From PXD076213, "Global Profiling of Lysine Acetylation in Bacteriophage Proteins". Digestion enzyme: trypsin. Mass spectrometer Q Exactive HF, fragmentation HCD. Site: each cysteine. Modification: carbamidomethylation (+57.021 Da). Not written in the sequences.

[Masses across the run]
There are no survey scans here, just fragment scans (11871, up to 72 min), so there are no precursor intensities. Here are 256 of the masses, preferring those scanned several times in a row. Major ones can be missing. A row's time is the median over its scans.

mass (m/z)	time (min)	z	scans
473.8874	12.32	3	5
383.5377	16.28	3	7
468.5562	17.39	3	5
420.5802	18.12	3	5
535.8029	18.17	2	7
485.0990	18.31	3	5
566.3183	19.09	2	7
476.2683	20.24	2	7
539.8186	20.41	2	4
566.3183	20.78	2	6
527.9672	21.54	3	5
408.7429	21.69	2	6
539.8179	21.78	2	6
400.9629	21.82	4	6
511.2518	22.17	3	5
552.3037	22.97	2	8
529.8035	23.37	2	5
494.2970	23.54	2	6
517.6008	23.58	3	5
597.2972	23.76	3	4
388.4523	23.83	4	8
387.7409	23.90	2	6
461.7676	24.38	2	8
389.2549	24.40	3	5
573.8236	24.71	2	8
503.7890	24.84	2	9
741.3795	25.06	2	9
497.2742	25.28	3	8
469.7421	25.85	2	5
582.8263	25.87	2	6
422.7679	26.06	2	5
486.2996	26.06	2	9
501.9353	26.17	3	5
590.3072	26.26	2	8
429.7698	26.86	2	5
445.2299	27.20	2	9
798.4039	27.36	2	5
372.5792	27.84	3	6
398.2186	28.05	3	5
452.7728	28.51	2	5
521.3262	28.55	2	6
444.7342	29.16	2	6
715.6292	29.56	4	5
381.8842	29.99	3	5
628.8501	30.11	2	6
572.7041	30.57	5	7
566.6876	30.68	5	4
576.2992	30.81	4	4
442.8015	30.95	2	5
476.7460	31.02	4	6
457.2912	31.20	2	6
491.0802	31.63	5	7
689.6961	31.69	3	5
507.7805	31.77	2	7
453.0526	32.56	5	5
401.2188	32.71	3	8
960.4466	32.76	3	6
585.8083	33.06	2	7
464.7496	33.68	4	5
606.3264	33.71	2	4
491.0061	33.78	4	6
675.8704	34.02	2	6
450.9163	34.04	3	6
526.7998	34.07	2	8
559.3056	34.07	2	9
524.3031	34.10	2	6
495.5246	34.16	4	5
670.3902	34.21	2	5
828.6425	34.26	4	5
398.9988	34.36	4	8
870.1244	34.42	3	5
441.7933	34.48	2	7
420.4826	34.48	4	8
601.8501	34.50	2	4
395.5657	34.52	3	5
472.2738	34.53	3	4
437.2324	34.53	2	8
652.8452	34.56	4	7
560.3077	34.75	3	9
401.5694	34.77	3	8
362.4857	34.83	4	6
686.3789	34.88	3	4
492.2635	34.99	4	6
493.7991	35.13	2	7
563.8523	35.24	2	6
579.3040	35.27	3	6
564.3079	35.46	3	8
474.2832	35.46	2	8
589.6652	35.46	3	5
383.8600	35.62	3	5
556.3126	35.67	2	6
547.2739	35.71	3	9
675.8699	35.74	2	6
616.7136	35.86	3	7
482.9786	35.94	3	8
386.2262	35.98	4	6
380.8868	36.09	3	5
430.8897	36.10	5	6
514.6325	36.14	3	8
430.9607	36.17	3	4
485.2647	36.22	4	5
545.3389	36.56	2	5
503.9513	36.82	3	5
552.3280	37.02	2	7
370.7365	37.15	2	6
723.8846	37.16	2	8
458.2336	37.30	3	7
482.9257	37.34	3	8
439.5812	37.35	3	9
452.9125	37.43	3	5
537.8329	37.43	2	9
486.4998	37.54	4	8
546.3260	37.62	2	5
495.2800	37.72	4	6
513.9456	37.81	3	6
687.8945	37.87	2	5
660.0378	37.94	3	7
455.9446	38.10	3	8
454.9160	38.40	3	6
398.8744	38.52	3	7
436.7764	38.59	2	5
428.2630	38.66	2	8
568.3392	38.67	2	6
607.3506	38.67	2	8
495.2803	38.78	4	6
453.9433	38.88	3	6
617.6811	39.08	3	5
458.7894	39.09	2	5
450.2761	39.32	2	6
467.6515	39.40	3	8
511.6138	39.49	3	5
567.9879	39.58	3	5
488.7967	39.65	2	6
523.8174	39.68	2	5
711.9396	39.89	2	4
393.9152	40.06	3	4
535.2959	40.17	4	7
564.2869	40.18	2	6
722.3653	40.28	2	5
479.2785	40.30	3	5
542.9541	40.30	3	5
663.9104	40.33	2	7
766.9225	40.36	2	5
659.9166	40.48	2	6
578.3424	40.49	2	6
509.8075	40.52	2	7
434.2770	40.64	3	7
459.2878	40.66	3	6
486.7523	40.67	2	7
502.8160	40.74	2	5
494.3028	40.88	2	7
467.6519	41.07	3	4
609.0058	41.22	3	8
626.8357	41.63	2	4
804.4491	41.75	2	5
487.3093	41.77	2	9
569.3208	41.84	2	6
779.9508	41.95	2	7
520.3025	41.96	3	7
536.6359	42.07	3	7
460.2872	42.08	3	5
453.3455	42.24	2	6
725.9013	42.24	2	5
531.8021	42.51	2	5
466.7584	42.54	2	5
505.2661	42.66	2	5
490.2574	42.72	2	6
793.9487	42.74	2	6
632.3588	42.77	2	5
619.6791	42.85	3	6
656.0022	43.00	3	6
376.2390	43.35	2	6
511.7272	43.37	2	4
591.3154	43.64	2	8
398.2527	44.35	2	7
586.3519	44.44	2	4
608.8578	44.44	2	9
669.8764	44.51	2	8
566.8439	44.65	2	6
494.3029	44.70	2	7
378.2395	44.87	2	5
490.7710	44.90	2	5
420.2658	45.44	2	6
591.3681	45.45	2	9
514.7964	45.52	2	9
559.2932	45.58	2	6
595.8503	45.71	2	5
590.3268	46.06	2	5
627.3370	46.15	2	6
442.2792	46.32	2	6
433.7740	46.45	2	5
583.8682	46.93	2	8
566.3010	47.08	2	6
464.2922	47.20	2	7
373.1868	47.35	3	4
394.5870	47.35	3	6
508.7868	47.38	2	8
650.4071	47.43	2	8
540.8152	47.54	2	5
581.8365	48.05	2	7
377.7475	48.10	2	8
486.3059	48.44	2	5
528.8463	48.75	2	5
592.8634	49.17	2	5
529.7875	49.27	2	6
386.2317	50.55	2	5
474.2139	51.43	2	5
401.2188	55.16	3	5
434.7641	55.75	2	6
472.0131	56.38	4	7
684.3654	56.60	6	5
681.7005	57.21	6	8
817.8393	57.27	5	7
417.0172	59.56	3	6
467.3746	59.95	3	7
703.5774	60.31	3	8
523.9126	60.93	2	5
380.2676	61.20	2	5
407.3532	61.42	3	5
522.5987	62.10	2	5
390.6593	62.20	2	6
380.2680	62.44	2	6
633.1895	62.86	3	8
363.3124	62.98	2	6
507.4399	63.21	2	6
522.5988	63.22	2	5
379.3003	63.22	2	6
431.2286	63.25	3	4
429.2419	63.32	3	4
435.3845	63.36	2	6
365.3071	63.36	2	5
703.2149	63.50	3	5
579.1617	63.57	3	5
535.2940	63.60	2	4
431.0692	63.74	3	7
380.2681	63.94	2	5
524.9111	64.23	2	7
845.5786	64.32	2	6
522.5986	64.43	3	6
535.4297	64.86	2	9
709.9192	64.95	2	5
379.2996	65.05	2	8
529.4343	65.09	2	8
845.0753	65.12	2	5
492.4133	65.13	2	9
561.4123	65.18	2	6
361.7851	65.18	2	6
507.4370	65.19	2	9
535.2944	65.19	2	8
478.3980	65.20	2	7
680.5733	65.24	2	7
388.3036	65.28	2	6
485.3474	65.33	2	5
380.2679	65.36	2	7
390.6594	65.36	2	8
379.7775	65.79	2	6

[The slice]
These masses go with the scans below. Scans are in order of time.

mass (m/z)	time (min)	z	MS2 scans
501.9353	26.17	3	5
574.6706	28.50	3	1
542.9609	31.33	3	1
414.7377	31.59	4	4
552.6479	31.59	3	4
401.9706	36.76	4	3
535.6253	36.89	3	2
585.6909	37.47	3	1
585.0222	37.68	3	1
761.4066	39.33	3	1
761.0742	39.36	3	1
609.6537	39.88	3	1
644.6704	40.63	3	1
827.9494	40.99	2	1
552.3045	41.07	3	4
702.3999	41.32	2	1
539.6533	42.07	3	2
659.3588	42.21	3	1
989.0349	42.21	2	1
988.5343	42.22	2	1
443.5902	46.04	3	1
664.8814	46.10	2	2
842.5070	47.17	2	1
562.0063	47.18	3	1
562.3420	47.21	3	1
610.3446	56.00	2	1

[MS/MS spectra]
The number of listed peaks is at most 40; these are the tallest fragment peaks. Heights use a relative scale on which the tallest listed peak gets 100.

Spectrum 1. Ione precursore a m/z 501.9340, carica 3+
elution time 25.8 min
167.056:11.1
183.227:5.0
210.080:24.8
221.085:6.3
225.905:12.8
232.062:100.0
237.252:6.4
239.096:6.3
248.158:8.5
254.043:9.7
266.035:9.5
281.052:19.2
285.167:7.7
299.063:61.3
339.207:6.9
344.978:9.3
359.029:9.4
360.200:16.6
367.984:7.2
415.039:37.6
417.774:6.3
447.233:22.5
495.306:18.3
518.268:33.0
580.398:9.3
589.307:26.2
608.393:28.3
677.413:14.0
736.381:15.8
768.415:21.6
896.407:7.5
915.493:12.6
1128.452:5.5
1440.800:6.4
Annotation: 518.268 (y6+), 608.393 (b5+), 589.307 (y7+), 447.233 (y5+), 768.415 (b6+), 495.306 (b4+), 360.200 (y4+), 736.381 (y8+), 915.493 (b7+), 580.398 (a5+), 248.158 (b4++), 285.167 (b2+), 896.407 (y9+), 339.207 (QPL internal)
Potential peptides:
* RQPLICFAASGGAR [99%]

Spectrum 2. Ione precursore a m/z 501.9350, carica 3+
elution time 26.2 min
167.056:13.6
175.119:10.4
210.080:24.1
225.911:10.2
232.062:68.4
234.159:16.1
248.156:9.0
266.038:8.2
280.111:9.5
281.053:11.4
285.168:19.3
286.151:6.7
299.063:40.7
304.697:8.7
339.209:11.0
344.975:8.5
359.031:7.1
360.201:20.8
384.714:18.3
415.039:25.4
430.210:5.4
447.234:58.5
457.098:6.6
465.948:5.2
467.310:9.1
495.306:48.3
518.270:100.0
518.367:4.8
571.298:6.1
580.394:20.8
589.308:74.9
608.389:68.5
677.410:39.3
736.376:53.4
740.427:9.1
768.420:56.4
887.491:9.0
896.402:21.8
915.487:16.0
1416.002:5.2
Same precursor as scan 1 and at about the same time. Recurring here: that scan's b6+, b7+, y4+, y5+, y6+, y7+, y8+ and y9+.
Annotation: 518.270 (y6+), 589.308 (y7+), 608.389 (b5+), 447.234 (y5+), 768.420 (b6+), 736.376 (y8+), 495.306 (b4+), 896.402 (y9+), 360.201 (y4+), 580.394 (a5+), 285.168 (b2+), 384.714 (b6++), 915.487 (b7+), 175.119 (y1+), 740.427 (a6+), 467.310 (a4+), 248.156 (b4++), 887.491 (a7+), 304.697 (b5++), 286.151 (y3-NH3+), 571.298 (y7-H2O+), 430.210 (y5-NH3+)
Potential peptides:
* RQPLICFAASGGAR [99%]

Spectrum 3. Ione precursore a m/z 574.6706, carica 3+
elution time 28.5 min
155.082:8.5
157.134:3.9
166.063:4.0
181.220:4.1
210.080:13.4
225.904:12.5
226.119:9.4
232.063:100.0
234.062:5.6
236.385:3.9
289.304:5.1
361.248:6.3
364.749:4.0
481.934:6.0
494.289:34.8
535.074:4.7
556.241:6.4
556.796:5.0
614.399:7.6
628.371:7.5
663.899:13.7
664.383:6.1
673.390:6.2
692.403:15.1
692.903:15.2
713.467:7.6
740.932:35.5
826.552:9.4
Annotation: 740.932 (y15++), 494.289 (y15+++), 692.903 (y14++ isotope), 692.403 (y14++), 663.899 (y13++), 226.119 (PGA internal), 826.552 (y7+), 713.467 (y6+), 614.399 (y5+), 628.371 (y12++), 361.248 (y3+)
Potential peptides:
* GAIPGATGGDVIVRPTIK [90%]

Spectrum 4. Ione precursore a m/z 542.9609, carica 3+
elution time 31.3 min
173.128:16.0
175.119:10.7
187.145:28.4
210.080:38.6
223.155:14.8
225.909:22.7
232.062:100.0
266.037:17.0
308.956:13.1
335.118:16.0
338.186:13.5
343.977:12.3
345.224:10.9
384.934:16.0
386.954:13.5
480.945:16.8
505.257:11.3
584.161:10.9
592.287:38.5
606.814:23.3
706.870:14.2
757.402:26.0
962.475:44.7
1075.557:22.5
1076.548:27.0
Annotation: 962.475 (y8+), 592.287 (y5+), 187.145 (a2+), 757.402 (y13++), 606.814 (y10++), 1075.557 (y9+), 706.870 (y12++), 338.186 (SIH internal), 505.257 (y4+), 345.224 (y3+), 175.119 (y1+)
Potential peptides:
* LTSIHIQELSCVAR [99%]

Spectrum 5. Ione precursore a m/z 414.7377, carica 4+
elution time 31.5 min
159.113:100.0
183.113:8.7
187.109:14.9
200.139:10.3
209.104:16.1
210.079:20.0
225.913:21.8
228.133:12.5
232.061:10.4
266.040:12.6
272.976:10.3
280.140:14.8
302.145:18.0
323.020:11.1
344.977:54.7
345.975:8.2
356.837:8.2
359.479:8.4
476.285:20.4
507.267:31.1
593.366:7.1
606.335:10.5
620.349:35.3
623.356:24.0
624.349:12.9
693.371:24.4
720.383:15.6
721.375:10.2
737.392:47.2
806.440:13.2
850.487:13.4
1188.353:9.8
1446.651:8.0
Annotation: 159.113 (a2+), 737.392 (y6+), 693.371 (b7+), 623.356 (y5+), 476.285 (y4+), 209.104 (AH internal), 187.109 (b2+), 280.140 (AHA internal), 850.487 (y7+), 806.440 (b8+), 228.133 (LN internal), 606.335 (y5-NH3+), 200.139 (LN-CO internal)
Potential peptides:
* SVAHALNILNFSNKK [90%]

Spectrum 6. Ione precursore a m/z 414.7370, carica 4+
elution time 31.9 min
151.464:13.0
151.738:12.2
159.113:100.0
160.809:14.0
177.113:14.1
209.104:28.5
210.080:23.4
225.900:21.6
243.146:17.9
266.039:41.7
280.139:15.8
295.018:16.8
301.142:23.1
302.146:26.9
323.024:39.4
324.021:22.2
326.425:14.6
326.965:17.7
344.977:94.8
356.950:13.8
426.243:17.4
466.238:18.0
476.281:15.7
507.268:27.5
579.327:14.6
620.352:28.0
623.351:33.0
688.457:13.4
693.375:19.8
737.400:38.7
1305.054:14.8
The same precursor as scan 5 and at about the same time. Recurring here: that scan's b7+, y4+, y5+ and y6+.
Annotation: 159.113 (a2+), 737.400 (y6+), 623.351 (y5+), 693.375 (b7+), 466.238 (b5+), 280.139 (AHA internal), 476.281 (y4+), 579.327 (b6+)
Potential peptides:
* SVAHALNILNFSNKK [90%]

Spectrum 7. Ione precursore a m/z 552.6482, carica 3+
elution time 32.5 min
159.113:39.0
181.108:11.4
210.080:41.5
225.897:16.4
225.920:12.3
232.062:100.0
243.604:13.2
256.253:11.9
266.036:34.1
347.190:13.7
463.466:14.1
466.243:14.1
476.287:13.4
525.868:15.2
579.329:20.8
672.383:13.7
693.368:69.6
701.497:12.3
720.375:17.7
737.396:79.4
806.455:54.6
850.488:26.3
The same neutral mass as scan 5, at another charge. Shared peaks include scan 5's b7+, b8+, y4+, y6+ and y7+.
Annotation: 737.396 (y6+), 693.368 (b7+), 806.455 (b8+), 159.113 (a2+), 850.488 (y7+), 579.329 (b6+), 720.375 (y6-NH3+), 466.243 (b5+), 347.190 (b7++), 476.287 (y4+)
Potential peptides:
* SVAHALNILNFSNKK [90%]

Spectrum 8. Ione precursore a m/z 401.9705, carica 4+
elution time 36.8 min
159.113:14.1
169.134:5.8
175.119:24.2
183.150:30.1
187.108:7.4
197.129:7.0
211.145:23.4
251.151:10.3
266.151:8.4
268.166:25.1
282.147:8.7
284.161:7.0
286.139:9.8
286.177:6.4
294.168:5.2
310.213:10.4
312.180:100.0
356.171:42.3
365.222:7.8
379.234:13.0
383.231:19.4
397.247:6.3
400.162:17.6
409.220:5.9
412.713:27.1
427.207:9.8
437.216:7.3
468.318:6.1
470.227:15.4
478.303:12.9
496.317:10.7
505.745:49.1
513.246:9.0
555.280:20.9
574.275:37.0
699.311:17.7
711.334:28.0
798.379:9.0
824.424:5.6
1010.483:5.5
Annotation: 312.180 (y2+), 505.745 (y8++), 356.171 (y5++), 574.275 (y4+), 183.150 (PL-CO internal), 711.334 (y5+), 412.713 (y6++), 268.166 (b3-H2O+), 175.119 (y1+), 211.145 (PL internal), 555.280 (y9++), 383.231 (b4+), 400.162 (HFD internal), 470.227 (y7++), 159.113 (a2+), 478.303 (b5-H2O+), 496.317 (b5+), 310.213 (VPL internal), 251.151 (IH internal), 286.139 (VAD internal), 427.207 (y3+), 513.246 (DIHF internal), 266.151 (SVP-H2O internal), 365.222 (b4-H2O+), 187.108 (b2+), 437.216 (ADIH internal), 197.129 (VP internal), 284.161 (SVP internal), 286.177 (b3+), 397.247 (SVPL internal), 468.318 (a5+), 169.134 (VP-CO internal), 824.424 (y6+), 1010.483 (y8+), 294.168 (y2-H2O+)
Potential peptides:
* VSVPLVADIHFDHR [99%]

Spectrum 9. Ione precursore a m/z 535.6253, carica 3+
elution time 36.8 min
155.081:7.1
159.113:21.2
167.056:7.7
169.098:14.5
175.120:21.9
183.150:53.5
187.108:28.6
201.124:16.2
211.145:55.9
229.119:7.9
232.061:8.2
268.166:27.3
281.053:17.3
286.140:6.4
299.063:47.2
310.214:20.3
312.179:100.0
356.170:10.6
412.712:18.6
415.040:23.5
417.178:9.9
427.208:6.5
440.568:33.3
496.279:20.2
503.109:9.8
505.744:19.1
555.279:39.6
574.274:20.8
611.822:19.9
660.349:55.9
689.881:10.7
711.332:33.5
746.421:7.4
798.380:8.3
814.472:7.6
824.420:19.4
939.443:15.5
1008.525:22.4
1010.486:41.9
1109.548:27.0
Same neutral mass as scan 8, at another charge and at about the same time. Shared peaks include scan 8's y4+, y5+, y5++, y6+, y6++, y8+, y8++ and y9++.
Annotation: 312.179 (y2+), 211.145 (PL internal), 660.349 (y11++), 183.150 (PL-CO internal), 1010.486 (y8+), 555.279 (y9++), 711.332 (y5+), 440.568 (y11+++), 187.108 (b2+), 268.166 (b3-H2O+), 1109.548 (y9+), 175.120 (y1+), 159.113 (a2+), 574.274 (y4+), 310.214 (VPL internal), 496.279 (PLVAD internal), 611.822 (y10++), 824.420 (y6+), 505.744 (y8++), 412.712 (y6++), 201.124 (DI-CO internal), 939.443 (y7+), 169.098 (b2-H2O+), 356.170 (y5++), 229.119 (DI internal), 427.208 (y3+), 286.140 (VAD internal)
Potential peptides:
* VSVPLVADIHFDHR [99%]

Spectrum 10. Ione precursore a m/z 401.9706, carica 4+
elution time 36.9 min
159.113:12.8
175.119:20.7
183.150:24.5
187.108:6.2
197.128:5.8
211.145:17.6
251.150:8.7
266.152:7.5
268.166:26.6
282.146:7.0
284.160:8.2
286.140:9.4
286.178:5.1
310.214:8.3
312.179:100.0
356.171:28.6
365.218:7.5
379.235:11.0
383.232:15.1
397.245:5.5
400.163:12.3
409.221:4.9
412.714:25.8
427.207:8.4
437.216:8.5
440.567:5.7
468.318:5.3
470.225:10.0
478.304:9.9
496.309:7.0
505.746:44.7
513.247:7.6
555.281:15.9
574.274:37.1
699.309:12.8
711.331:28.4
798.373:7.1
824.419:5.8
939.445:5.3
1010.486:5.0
The same precursor as scan 8 and at about the same time. Shared peaks include scan 8's y5+, y5++, y6+, y6++, y7++, y8+, y8++ and y9++.
Annotation: 312.179 (y2+), 505.746 (y8++), 574.274 (y4+), 356.171 (y5++), 711.331 (y5+), 268.166 (b3-H2O+), 412.714 (y6++), 183.150 (PL-CO internal), 175.119 (y1+), 211.145 (PL internal), 555.281 (y9++), 383.232 (b4+), 159.113 (a2+), 400.163 (HFD internal), 470.225 (y7++), 478.304 (b5-H2O+), 286.140 (VAD internal), 251.150 (IH internal), 437.216 (ADIH internal), 427.207 (y3+), 310.214 (VPL internal), 284.160 (SVP internal), 513.247 (DIHF internal), 266.152 (SVP-H2O internal), 365.218 (b4-H2O+), 496.309 (b5+), 187.108 (b2+), 197.128 (VP internal), 824.419 (y6+), 440.567 (y11+++), 397.245 (SVPL internal), 939.445 (y7+), 468.318 (a5+), 286.178 (b3+), 1010.486 (y8+)
Potential peptides:
* VSVPLVADIHFDHR [99%]

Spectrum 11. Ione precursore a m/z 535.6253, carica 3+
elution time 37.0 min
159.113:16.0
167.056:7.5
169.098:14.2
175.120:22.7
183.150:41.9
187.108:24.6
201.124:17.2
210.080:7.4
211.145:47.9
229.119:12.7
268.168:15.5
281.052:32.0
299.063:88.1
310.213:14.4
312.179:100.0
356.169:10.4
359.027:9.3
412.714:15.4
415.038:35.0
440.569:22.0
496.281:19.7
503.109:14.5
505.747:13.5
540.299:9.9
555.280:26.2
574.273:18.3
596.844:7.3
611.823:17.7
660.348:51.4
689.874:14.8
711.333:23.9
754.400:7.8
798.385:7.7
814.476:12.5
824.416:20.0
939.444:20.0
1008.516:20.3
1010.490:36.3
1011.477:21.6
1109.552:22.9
The same precursor as scan 9 and at about the same time. Recurring here: scan 9's y7+, y8+, y8++, y9+, y9++, y10++, y11++ and y11+++.
Annotation: 312.179 (y2+), 660.348 (y11++), 211.145 (PL internal), 183.150 (PL-CO internal), 1010.490 (y8+), 555.280 (y9++), 187.108 (b2+), 711.333 (y5+), 1109.552 (y9+), 175.120 (y1+), 440.569 (y11+++), 939.444 (y7+), 824.416 (y6+), 496.281 (PLVAD internal), 574.273 (y4+), 611.823 (y10++), 201.124 (DI-CO internal), 159.113 (a2+), 268.168 (b3-H2O+), 412.714 (y6++), 310.213 (VPL internal), 169.098 (b2-H2O+), 505.747 (y8++), 229.119 (DI internal), 356.169 (y5++)
Potential peptides:
* VSVPLVADIHFDHR [99%]

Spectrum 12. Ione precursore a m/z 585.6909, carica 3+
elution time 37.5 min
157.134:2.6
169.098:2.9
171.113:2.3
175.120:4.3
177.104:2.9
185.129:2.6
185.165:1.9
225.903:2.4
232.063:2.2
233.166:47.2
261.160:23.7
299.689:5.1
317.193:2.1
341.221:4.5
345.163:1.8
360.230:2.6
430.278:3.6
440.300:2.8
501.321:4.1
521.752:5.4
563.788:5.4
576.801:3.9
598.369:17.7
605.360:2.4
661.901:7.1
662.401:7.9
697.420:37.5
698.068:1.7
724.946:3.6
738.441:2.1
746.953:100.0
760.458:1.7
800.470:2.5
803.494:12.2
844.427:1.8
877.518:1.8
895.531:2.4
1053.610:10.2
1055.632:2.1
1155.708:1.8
Annotation: 746.953 (y15++), 233.166 (a2+), 697.420 (y14++), 261.160 (b2+), 598.369 (y6+), 803.494 (y16++), 1053.610 (y11+), 662.401 (b13++), 661.901 (y13++), 299.689 (y6++), 175.120 (y1+), 501.321 (y5+), 430.278 (y4+), 169.098 (PA internal), 440.300 (VALR internal), 185.129 (AL internal), 360.230 (b3+), 157.134 (AL-CO internal), 800.470 (y8+), 605.360 (y12++), 171.113 (VA internal), 317.193 (y3+), 738.441 (y15-NH3++), 1155.708 (b11+)
Potential peptides:
* FLVALRPGVTTPALAAR with an M+2 precursor [99%]

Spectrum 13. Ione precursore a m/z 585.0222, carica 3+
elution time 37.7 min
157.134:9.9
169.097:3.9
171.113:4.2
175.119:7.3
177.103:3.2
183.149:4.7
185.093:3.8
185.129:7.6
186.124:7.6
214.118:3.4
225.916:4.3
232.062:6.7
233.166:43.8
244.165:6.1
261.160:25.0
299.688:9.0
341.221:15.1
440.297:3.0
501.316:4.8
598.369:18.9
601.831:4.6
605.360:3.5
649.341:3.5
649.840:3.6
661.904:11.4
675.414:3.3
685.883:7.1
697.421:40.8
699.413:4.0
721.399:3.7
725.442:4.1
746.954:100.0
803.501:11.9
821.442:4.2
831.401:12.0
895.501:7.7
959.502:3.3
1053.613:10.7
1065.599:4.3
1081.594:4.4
Annotation: 746.954 (y15++), 233.166 (a2+), 697.421 (y14++), 261.160 (b2+), 598.369 (y6+), 803.501 (y16++), 661.904 (y13++), 1053.613 (y11+), 157.134 (AL-CO internal), 299.688 (y6++), 185.129 (AL internal), 175.119 (y1+), 501.316 (y5+), 171.113 (VA internal), 699.413 (y7+), 169.097 (PA internal), 605.360 (y12++), 440.297 (VALR internal)
Potential peptides:
* FLVALRPGVTTPALAAR [99%]

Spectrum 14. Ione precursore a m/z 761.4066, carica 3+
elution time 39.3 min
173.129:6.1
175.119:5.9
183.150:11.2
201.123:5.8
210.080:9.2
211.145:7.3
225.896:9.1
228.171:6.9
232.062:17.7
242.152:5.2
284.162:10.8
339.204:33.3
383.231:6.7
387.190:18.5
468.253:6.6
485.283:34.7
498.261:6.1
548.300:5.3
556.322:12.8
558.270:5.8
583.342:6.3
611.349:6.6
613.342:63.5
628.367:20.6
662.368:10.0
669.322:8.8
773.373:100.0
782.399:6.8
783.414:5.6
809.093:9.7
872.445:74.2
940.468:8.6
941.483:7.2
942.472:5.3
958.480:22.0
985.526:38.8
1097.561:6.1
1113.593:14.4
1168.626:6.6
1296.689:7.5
Annotation: 773.373 (y7+), 872.445 (y8+), 613.342 (y6+), 985.526 (y9+), 485.283 (y4+), 339.204 (PLQ internal), 958.480 (b10+), 628.367 (b6+), 387.190 (y7++), 1113.593 (y10+), 556.322 (y5+), 183.150 (PL-CO internal), 284.162 (b3-H2O+), 662.368 (y12++), 940.468 (b10-H2O+), 1296.689 (b13+), 211.145 (PL internal), 383.231 (b4-H2O+), 1168.626 (b12+), 468.253 (y4-NH3+), 611.349 (b6-NH3+), 173.129 (a2+), 498.261 (b5-NH3+), 175.119 (y1+), 201.123 (b2+), 242.152 (LQ internal)
Potential peptides:
* VTTVNIGSGEPLQIVCGAPNVR with an M+1 precursor [99%]

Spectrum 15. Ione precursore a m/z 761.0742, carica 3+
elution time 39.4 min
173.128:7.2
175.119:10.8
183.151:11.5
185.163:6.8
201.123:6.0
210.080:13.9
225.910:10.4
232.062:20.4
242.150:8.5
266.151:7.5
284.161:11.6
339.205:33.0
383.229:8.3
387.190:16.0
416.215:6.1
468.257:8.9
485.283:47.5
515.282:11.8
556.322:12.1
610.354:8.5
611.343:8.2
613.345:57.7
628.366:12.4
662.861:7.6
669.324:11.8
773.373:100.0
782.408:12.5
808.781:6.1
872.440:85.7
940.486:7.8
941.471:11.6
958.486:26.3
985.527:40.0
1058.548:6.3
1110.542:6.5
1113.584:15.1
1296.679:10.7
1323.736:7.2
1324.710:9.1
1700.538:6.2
Annotation: 773.373 (y7+), 872.440 (y8+), 613.345 (y6+), 485.283 (y4+), 985.527 (y9+), 339.205 (PLQ internal), 958.486 (b10+), 387.190 (y7++), 1113.584 (y10+), 628.366 (b6+), 556.322 (y5+), 515.282 (b5+), 284.161 (b3-H2O+), 175.119 (y1+), 1296.679 (b13+), 468.257 (y4-NH3+), 242.150 (LQ internal), 610.354 (b6-H2O+), 383.229 (b4-H2O+), 611.343 (b6-NH3+), 173.128 (a2+), 416.215 (TTVN internal), 201.123 (b2+)
Potential peptides:
* VTTVNIGSGEPLQIVCGAPNVR [99%]

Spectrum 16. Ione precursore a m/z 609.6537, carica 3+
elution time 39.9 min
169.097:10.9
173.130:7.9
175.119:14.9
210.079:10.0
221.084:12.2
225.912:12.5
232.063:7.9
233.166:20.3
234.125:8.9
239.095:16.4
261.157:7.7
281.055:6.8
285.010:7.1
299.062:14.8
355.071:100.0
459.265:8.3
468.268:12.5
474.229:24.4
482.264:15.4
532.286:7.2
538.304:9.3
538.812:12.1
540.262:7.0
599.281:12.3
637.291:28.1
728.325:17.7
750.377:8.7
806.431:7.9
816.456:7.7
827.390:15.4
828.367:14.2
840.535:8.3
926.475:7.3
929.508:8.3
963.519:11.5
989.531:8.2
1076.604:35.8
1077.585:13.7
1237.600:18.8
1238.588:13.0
Annotation: 728.325 (y6+), 827.390 (y7+), 175.119 (y1+), 599.281 (y5+), 926.475 (y8+), 532.286 (b5+)
Potential peptides:
* LM[Oxidation]SALPIGTVVESYSSR with an M+1 precursor [90%]

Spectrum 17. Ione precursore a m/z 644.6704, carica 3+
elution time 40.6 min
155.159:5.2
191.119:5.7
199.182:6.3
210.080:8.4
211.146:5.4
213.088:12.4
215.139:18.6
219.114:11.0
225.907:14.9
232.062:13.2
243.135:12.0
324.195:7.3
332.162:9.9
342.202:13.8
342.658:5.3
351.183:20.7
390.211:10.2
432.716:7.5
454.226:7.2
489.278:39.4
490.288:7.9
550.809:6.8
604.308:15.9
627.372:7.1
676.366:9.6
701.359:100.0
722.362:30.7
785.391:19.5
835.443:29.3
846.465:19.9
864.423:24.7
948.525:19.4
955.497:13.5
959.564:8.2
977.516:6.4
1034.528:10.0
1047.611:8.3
Annotation: 701.359 (y7+), 489.278 (y5+), 864.423 (y8+), 351.183 (y7++), 785.391 (b7+), 215.139 (EI-CO internal), 604.308 (y6+), 955.497 (b9+), 213.088 (PD internal), 243.135 (EI internal), 390.211 (y4+), 1034.528 (y10+), 332.162 (b3+), 432.716 (y8++), 977.516 (y9+)
Potential peptides:
* LAM[Oxidation]PEINIGLYPDVGASR [99%]

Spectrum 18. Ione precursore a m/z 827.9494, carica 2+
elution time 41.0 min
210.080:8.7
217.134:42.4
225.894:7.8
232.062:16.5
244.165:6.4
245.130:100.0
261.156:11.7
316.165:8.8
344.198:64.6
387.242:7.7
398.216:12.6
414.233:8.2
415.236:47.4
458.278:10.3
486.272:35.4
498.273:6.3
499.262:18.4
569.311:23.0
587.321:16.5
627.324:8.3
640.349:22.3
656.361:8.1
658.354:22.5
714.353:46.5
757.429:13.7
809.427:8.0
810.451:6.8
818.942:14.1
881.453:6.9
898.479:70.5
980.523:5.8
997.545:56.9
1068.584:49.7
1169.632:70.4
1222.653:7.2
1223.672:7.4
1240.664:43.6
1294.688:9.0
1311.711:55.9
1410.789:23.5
Annotation: 245.130 (b2+), 898.479 (y8+), 1169.632 (y11+), 344.198 (b3+), 997.545 (y9+), 1311.711 (y13+), 1068.584 (y10+), 415.236 (b4+), 714.353 (y6+), 1240.664 (y12+), 217.134 (a2+), 486.272 (b5+), 1410.789 (y14+), 569.311 (b6-H2O+), 658.354 (b7+), 640.349 (b7-H2O+), 499.262 (y4+), 587.321 (b6+), 818.942 (precursor-H2O++), 757.429 (b8+), 398.216 (y3+), 261.156 (y2+), 458.278 (a5+), 1294.688 (y13-NH3+), 627.324 (y5+), 656.361 (y13++), 809.427 (y7-H2O+), 387.242 (a4+), 1222.653 (y12-H2O+), 881.453 (y8-NH3+), 810.451 (b9-H2O+), 980.523 (y9-NH3+)
Potential peptides:
* PFVAATAVALSQTHNK [99%]

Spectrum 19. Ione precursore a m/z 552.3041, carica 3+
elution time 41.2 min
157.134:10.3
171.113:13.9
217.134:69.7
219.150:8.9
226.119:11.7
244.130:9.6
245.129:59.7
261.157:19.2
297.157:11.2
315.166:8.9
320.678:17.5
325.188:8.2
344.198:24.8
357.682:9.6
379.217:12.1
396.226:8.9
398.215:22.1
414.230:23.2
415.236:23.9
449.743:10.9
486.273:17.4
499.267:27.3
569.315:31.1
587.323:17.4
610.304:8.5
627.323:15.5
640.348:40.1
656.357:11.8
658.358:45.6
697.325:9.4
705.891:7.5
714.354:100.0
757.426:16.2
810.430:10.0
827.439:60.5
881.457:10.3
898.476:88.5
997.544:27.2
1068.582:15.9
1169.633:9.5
The same neutral mass as scan 18, in a different charge state and at about the same time. Recurring here: that scan's y4+, y5+, y6+, y8+, y9+, y10+, y11+ and y13++.
Annotation: 714.354 (y6+), 898.476 (y8+), 217.134 (a2+), 827.439 (y7+), 245.129 (b2+), 658.358 (b7+), 640.348 (b7-H2O+), 569.315 (b6-H2O+), 499.267 (y4+), 997.544 (y9+), 344.198 (b3+), 415.236 (b4+), 398.215 (y3+), 261.157 (y2+), 486.273 (b5+), 587.323 (b6+), 757.426 (b8+), 1068.582 (y10+), 627.323 (y5+), 171.113 (VA internal), 656.357 (y13++), 449.743 (y8++), 881.457 (y8-NH3+), 357.682 (y6++), 244.130 (y2-NH3+), 1169.633 (y11+), 697.325 (y6-NH3+), 315.166 (AATA internal), 705.891 (y14++)
Potential peptides:
* PFVAATAVALSQTHNK [99%]

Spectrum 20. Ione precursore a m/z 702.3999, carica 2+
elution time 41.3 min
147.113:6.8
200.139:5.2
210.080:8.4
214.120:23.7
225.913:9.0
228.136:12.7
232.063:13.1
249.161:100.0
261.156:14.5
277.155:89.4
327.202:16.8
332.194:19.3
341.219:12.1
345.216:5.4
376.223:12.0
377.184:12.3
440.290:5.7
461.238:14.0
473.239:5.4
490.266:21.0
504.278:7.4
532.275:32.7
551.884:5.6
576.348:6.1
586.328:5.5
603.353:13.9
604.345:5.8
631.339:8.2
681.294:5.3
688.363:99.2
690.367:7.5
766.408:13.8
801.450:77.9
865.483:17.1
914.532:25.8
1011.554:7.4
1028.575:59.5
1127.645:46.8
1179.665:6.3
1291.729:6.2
Annotation: 249.161 (a2+), 688.363 (y7+), 277.155 (b2+), 801.450 (y8+), 1028.575 (y10+), 1127.645 (y11+), 532.275 (y5+), 914.532 (y9+), 214.120 (VN internal), 490.266 (b4+), 332.194 (y3+), 327.202 (VNL internal), 261.156 (y2+), 461.238 (y4+), 603.353 (b5+), 228.136 (NL internal), 377.184 (YVN internal), 341.219 (NLL internal), 376.223 (b3+), 631.339 (y6+), 1011.554 (y10-NH3+), 147.113 (y1+), 440.290 (VNLL internal), 586.328 (b5-NH3+), 473.239 (b4-NH3+), 200.139 (NL-CO internal)
Potential peptides:
* LYVNLLGVAEANK [99%]

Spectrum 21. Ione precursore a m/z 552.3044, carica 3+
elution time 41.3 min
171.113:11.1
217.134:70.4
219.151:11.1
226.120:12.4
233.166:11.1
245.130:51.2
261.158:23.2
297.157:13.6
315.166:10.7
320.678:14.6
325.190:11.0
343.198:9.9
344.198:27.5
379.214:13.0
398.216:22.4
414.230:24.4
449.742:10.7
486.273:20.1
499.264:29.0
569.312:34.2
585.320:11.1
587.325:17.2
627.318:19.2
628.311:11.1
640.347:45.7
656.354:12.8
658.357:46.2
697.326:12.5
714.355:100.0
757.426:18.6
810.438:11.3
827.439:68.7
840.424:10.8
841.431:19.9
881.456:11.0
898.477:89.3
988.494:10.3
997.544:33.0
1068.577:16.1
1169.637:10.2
Same precursor as scan 19 and at about the same time. Shared peaks include that scan's y6+, y7+, y8+, y8++, y9+, y10+, y11+ and y13++.
Annotation: 714.355 (y6+), 898.477 (y8+), 217.134 (a2+), 827.439 (y7+), 245.130 (b2+), 658.357 (b7+), 640.347 (b7-H2O+), 569.312 (b6-H2O+), 997.544 (y9+), 499.264 (y4+), 344.198 (b3+), 261.158 (y2+), 398.216 (y3+), 486.273 (b5+), 627.318 (y5+), 757.426 (b8+), 587.325 (b6+), 1068.577 (y10+), 656.354 (y13++), 697.326 (y6-NH3+), 171.113 (VA internal), 585.320 (y11++), 881.456 (y8-NH3+), 315.166 (AATA internal), 449.742 (y8++), 1169.637 (y11+), 343.198 (VAAT internal)
Potential peptides:
* PFVAATAVALSQTHNK [99%]

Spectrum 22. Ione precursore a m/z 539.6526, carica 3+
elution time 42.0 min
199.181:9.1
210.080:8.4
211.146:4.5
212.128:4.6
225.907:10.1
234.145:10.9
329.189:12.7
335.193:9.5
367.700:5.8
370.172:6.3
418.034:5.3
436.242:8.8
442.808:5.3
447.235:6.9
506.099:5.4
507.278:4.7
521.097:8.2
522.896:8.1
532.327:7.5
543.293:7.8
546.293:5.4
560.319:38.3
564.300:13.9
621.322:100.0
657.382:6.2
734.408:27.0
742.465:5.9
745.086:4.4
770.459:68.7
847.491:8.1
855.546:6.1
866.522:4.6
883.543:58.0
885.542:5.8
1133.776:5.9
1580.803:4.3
Annotation: 621.322 (y7+), 770.459 (b7+), 883.543 (b8+), 560.319 (b5+), 734.408 (y8+), 564.300 (y6+), 329.189 (b6++), 234.145 (y2+), 335.193 (y3+), 436.242 (y4+), 847.491 (y9+), 543.293 (b5-NH3+), 532.327 (a5+), 447.235 (b4+), 657.382 (b6+), 855.546 (a8+), 742.465 (a7+), 546.293 (y6-H2O+), 507.278 (y5+), 866.522 (b8-NH3+), 211.146 (IP internal)
Potential peptides:
* KGFNIPLLIGGATTSK [99%]

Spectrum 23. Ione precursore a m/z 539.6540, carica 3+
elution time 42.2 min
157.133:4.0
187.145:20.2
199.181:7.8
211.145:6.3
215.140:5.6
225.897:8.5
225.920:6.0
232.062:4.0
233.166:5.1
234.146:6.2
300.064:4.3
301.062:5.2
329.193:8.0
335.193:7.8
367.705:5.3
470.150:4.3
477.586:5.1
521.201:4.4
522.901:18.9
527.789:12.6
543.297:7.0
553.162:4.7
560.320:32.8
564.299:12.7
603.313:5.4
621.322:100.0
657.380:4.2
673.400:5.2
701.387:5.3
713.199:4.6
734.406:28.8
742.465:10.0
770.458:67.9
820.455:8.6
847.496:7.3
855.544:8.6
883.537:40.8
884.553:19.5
The same precursor as scan 22 and at about the same time. The peaks in common include that scan's b7+, b8+, y2+, y3+, y6+, y7+, y8+ and y9+.
Annotation: 621.322 (y7+), 770.458 (b7+), 883.537 (b8+), 560.320 (b5+), 734.406 (y8+), 564.299 (y6+), 742.465 (a7+), 855.544 (a8+), 329.193 (b6++), 335.193 (y3+), 847.496 (y9+), 543.297 (b5-NH3+), 211.145 (IP internal), 234.146 (y2+), 603.313 (y7-H2O+), 367.705 (y8++), 657.380 (b6+)
Potential peptides:
* KGFNIPLLIGGATTSK [99%]

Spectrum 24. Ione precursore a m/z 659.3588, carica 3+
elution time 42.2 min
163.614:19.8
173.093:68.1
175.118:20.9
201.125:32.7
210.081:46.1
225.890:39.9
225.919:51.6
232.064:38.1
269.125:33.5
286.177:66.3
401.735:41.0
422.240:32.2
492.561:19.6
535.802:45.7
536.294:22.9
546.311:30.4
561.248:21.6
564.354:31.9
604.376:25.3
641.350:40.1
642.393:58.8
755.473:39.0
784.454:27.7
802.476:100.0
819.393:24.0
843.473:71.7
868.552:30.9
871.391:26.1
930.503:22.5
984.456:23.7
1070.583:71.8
Annotation: 802.476 (y8+), 1070.583 (y11+), 173.093 (b2+), 286.177 (b3+), 535.802 (y11++), 401.735 (y8++), 269.125 (PGN internal), 784.454 (y8-H2O+), 604.376 (y6+)
Potential peptides:
* TALLFVCTPGNPTGTVLSK [90%]

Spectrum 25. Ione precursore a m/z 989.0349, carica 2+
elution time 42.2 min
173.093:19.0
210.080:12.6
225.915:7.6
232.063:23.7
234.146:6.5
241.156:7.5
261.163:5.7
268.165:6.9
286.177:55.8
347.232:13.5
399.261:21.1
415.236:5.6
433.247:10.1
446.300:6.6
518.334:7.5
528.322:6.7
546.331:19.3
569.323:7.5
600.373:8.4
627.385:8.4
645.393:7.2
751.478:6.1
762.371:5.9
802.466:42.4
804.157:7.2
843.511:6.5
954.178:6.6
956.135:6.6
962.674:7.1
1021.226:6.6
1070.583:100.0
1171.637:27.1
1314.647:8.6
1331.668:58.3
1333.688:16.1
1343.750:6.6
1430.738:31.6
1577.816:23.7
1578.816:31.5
Annotation: 1070.583 (y11+), 1331.668 (y13+), 286.177 (b3+), 802.466 (y8+), 1430.738 (y14+), 1578.816 (y15+ isotope), 1171.637 (y12+), 1577.816 (y15+), 399.261 (b4+), 546.331 (b5+), 173.093 (b2+), 347.232 (y3+), 1314.647 (y13-NH3+), 627.385 (b6-H2O+), 518.334 (a5+), 645.393 (b6+), 268.165 (b3-H2O+), 528.322 (b5-H2O+), 446.300 (y4+), 234.146 (y2+), 261.163 (LF internal)
Potential peptides:
* TALLFVCTPGNPTGTVLSK with an M+1 precursor [99%]

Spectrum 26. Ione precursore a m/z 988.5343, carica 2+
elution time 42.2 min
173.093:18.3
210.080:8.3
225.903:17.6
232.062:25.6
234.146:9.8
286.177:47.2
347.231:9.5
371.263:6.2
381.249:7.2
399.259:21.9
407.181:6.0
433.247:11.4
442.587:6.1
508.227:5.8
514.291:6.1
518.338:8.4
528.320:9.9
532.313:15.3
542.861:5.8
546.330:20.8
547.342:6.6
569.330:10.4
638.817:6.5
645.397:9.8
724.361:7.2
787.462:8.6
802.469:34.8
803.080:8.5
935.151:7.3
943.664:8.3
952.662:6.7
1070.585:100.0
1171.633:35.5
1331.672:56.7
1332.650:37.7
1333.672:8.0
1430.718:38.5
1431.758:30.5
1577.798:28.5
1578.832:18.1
The same neutral mass as scan 24, at another charge and at about the same time. Shared peaks include that scan's b2+, b3+, y8+ and y11+.
Annotation: 1070.585 (y11+), 1331.672 (y13+), 286.177 (b3+), 1430.718 (y14+), 1171.633 (y12+), 802.469 (y8+), 1577.798 (y15+), 399.259 (b4+), 546.330 (b5+), 173.093 (b2+), 569.330 (PTGTVL internal), 528.320 (b5-H2O+), 645.397 (b6+), 234.146 (y2+), 347.231 (y3+), 518.338 (a5+), 381.249 (b4-H2O+), 547.342 (y5+), 371.263 (a4+), 508.227 (FVCT internal)
Potential peptides:
* TALLFVCTPGNPTGTVLSK [99%]

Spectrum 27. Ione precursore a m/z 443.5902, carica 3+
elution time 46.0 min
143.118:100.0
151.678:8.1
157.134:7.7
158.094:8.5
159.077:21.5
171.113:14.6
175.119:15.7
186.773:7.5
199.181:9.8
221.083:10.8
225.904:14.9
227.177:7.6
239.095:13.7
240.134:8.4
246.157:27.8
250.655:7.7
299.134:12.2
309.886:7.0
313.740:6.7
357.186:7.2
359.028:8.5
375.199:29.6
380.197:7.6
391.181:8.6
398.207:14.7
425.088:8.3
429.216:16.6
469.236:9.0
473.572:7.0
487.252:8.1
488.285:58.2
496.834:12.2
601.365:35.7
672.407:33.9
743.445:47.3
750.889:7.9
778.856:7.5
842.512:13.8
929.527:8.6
Annotation: 143.118 (a2+), 488.285 (y4+), 743.445 (y7+), 601.365 (y5+), 672.407 (y6+), 375.199 (y3+), 246.157 (y2+), 159.077 (SA internal), 175.119 (y1+), 171.113 (b2+), 842.512 (y8+), 199.181 (LL-CO internal), 158.094 (y1-NH3+), 240.134 (b3-H2O+), 487.252 (b6+), 227.177 (LL internal), 357.186 (y3-H2O+)
Potential peptides:
* GISAASVAALLEAR [99%]

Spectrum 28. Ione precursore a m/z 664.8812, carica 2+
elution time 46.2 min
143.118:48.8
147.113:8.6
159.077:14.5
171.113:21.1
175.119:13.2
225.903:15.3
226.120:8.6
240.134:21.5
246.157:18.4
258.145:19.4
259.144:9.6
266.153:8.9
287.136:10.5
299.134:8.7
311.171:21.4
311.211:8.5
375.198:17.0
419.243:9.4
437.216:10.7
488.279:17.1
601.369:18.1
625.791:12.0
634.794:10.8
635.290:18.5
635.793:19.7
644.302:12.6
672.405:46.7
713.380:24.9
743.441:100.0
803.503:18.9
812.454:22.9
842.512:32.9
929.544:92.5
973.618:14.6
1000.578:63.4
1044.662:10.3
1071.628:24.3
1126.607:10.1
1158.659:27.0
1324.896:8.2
Same neutral mass as scan 27, at another charge and at about the same time. The peaks in common include that scan's y1+, y2+, y3+, y4+, y5+, y6+, y7+ and y8+.
Annotation: 743.441 (y7+), 929.544 (y9+), 1000.578 (y10+), 143.118 (a2+), 672.405 (y6+), 842.512 (y8+), 1158.659 (y12+), 1071.628 (y11+), 240.134 (b3-H2O+), 311.171 (b4-H2O+), 171.113 (b2+), 258.145 (b3+), 246.157 (y2+), 601.369 (y5+), 488.279 (y4+), 375.198 (y3+), 159.077 (SA internal), 175.119 (y1+)
Potential peptides:
* GISAASVAALLEAR [99%]

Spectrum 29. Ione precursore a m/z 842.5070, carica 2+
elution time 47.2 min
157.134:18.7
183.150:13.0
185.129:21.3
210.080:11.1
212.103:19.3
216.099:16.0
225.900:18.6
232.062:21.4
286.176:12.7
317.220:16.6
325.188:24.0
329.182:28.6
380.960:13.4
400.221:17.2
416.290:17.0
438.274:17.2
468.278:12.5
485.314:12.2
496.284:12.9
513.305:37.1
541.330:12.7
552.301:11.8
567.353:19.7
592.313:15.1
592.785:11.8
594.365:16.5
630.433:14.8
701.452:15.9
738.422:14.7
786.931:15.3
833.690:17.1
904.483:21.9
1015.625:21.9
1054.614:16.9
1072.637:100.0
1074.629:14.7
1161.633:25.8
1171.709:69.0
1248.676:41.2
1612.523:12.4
Annotation: 1072.637 (y11+), 1171.709 (y12+), 513.305 (b5+), 329.182 (LTN internal), 1015.625 (y10+), 185.129 (b2+), 157.134 (a2+), 400.221 (b4+), 416.290 (y4+), 317.220 (y3+), 594.365 (b6-H2O+), 216.099 (TN internal), 701.452 (y7+), 496.284 (b5-NH3+), 286.176 (b3+), 485.314 (a5+)
Potential peptides:
* ALTNLVGNSLATIVVAK [99%]
Probable co-eluting peptide: LPNISASVAQLTACIK (2+, m/z 843.47): 325.188 (b3+), 438.274 (b4+), 592.313 (y5+), 1161.633 (y11+)

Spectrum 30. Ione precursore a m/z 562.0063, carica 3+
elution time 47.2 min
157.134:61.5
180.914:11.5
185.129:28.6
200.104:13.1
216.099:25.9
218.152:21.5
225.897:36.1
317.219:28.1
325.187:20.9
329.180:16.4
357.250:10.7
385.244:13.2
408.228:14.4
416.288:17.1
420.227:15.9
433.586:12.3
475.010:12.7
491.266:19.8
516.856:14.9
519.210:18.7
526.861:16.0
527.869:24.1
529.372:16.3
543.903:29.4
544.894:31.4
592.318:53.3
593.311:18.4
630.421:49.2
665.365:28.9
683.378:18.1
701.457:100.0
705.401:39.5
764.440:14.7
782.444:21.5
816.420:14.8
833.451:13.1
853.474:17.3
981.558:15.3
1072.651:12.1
Same neutral mass as scan 29, at another charge and at about the same time. Recurring here: that scan's b2+, y3+, y4+, y7+ and y11+.
Annotation: 701.457 (y7+), 157.134 (a2+), 630.421 (y6+), 185.129 (b2+), 317.219 (y3+), 218.152 (y2+), 416.288 (y4+), 329.180 (LTN internal), 529.372 (y5+), 385.244 (ATIV internal), 1072.651 (y11+)
Potential peptides:
* ALTNLVGNSLATIVVAK [99%]
Probable co-eluting peptide: LPNISASVAQLTACIK (3+, m/z 562.65): 325.187 (b3+), 420.227 (y3+), 491.266 (y4+), 592.318 (y5+), 683.378 (b7+), 705.401 (y6+), 782.444 (b8+)

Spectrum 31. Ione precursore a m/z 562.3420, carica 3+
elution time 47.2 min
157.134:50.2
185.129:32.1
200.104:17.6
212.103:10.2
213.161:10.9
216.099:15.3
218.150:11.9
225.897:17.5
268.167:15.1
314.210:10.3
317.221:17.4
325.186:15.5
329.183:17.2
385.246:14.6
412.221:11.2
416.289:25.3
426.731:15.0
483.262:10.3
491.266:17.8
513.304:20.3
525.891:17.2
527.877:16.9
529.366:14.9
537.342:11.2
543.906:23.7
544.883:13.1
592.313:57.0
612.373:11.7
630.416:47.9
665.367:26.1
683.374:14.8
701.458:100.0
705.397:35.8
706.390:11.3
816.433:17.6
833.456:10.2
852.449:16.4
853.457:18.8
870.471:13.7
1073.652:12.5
Annotation: 701.458 (y7+), 157.134 (a2+), 630.416 (y6+), 185.129 (b2+), 416.289 (y4+), 513.304 (b5+), 853.457 (b9-H2O+ isotope), 317.221 (y3+), 329.183 (LTN internal), 852.449 (b9-H2O+), 216.099 (TN internal), 268.167 (b3-H2O+), 529.366 (y5+), 385.246 (ATIV internal), 870.471 (b9+), 218.150 (y2+), 612.373 (b6+), 213.161 (LV internal), 314.210 (TIV internal)
Potential peptides:
* ALTNLVGNSLATIVVAK with an M+1 precursor [99%]

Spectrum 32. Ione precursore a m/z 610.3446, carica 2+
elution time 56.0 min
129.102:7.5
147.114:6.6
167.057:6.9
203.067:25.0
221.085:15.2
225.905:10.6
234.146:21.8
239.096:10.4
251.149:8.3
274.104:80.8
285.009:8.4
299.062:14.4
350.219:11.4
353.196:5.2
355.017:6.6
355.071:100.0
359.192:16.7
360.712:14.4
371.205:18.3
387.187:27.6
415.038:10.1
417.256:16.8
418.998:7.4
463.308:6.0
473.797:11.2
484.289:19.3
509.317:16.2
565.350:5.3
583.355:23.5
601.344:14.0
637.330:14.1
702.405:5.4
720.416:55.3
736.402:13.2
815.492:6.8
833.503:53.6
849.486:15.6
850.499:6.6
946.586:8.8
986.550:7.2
Annotation: 274.104 (b3+), 720.416 (y6+), 833.503 (y7+), 387.187 (b4+), 203.067 (b2+), 583.355 (y5+), 234.146 (y2+), 484.289 (y4+), 371.205 (y3+), 417.256 (y7++), 359.192 (a4+), 509.317 (y9++), 849.486 (b8+), 360.712 (y6++), 637.330 (b6+), 601.344 (precursor-H2O++), 736.402 (b7+), 350.219 (IHV internal), 473.797 (y8++), 946.586 (y8+), 251.149 (IH internal), 129.102 (y1-H2O+), 986.550 (b9+), 815.492 (y7-H2O+), 147.114 (y1+), 463.308 (IIHV internal), 702.405 (y6-H2O+), 565.350 (y5-H2O+), 353.196 (y3-H2O+)
Potential peptides:
* SDAIIHVLHSK [99%]

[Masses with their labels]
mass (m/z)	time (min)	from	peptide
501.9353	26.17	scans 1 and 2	RQPLICFAASGGAR
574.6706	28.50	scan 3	GAIPGATGGDVIVRPTIK
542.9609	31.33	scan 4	LTSIHIQELSCVAR
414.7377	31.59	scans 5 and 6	SVAHALNILNFSNKK
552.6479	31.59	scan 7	SVAHALNILNFSNKK
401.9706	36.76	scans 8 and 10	VSVPLVADIHFDHR
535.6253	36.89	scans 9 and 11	VSVPLVADIHFDHR
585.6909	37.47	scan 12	FLVALRPGVTTPALAAR with an M+2 precursor
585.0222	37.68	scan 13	FLVALRPGVTTPALAAR
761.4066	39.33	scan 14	VTTVNIGSGEPLQIVCGAPNVR with an M+1 precursor
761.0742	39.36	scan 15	VTTVNIGSGEPLQIVCGAPNVR
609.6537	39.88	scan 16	LM[Oxidation]SALPIGTVVESYSSR with an M+1 precursor
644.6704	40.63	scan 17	LAM[Oxidation]PEINIGLYPDVGASR
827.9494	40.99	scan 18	PFVAATAVALSQTHNK
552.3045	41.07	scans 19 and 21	PFVAATAVALSQTHNK
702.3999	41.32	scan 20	LYVNLLGVAEANK
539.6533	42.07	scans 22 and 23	KGFNIPLLIGGATTSK
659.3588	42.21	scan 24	TALLFVCTPGNPTGTVLSK
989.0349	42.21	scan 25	TALLFVCTPGNPTGTVLSK with an M+1 precursor
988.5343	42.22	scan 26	TALLFVCTPGNPTGTVLSK
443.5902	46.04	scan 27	GISAASVAALLEAR
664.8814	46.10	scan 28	GISAASVAALLEAR
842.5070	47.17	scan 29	ALTNLVGNSLATIVVAK
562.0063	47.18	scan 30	ALTNLVGNSLATIVVAK
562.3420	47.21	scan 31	ALTNLVGNSLATIVVAK with an M+1 precursor
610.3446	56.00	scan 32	SDAIIHVLHSK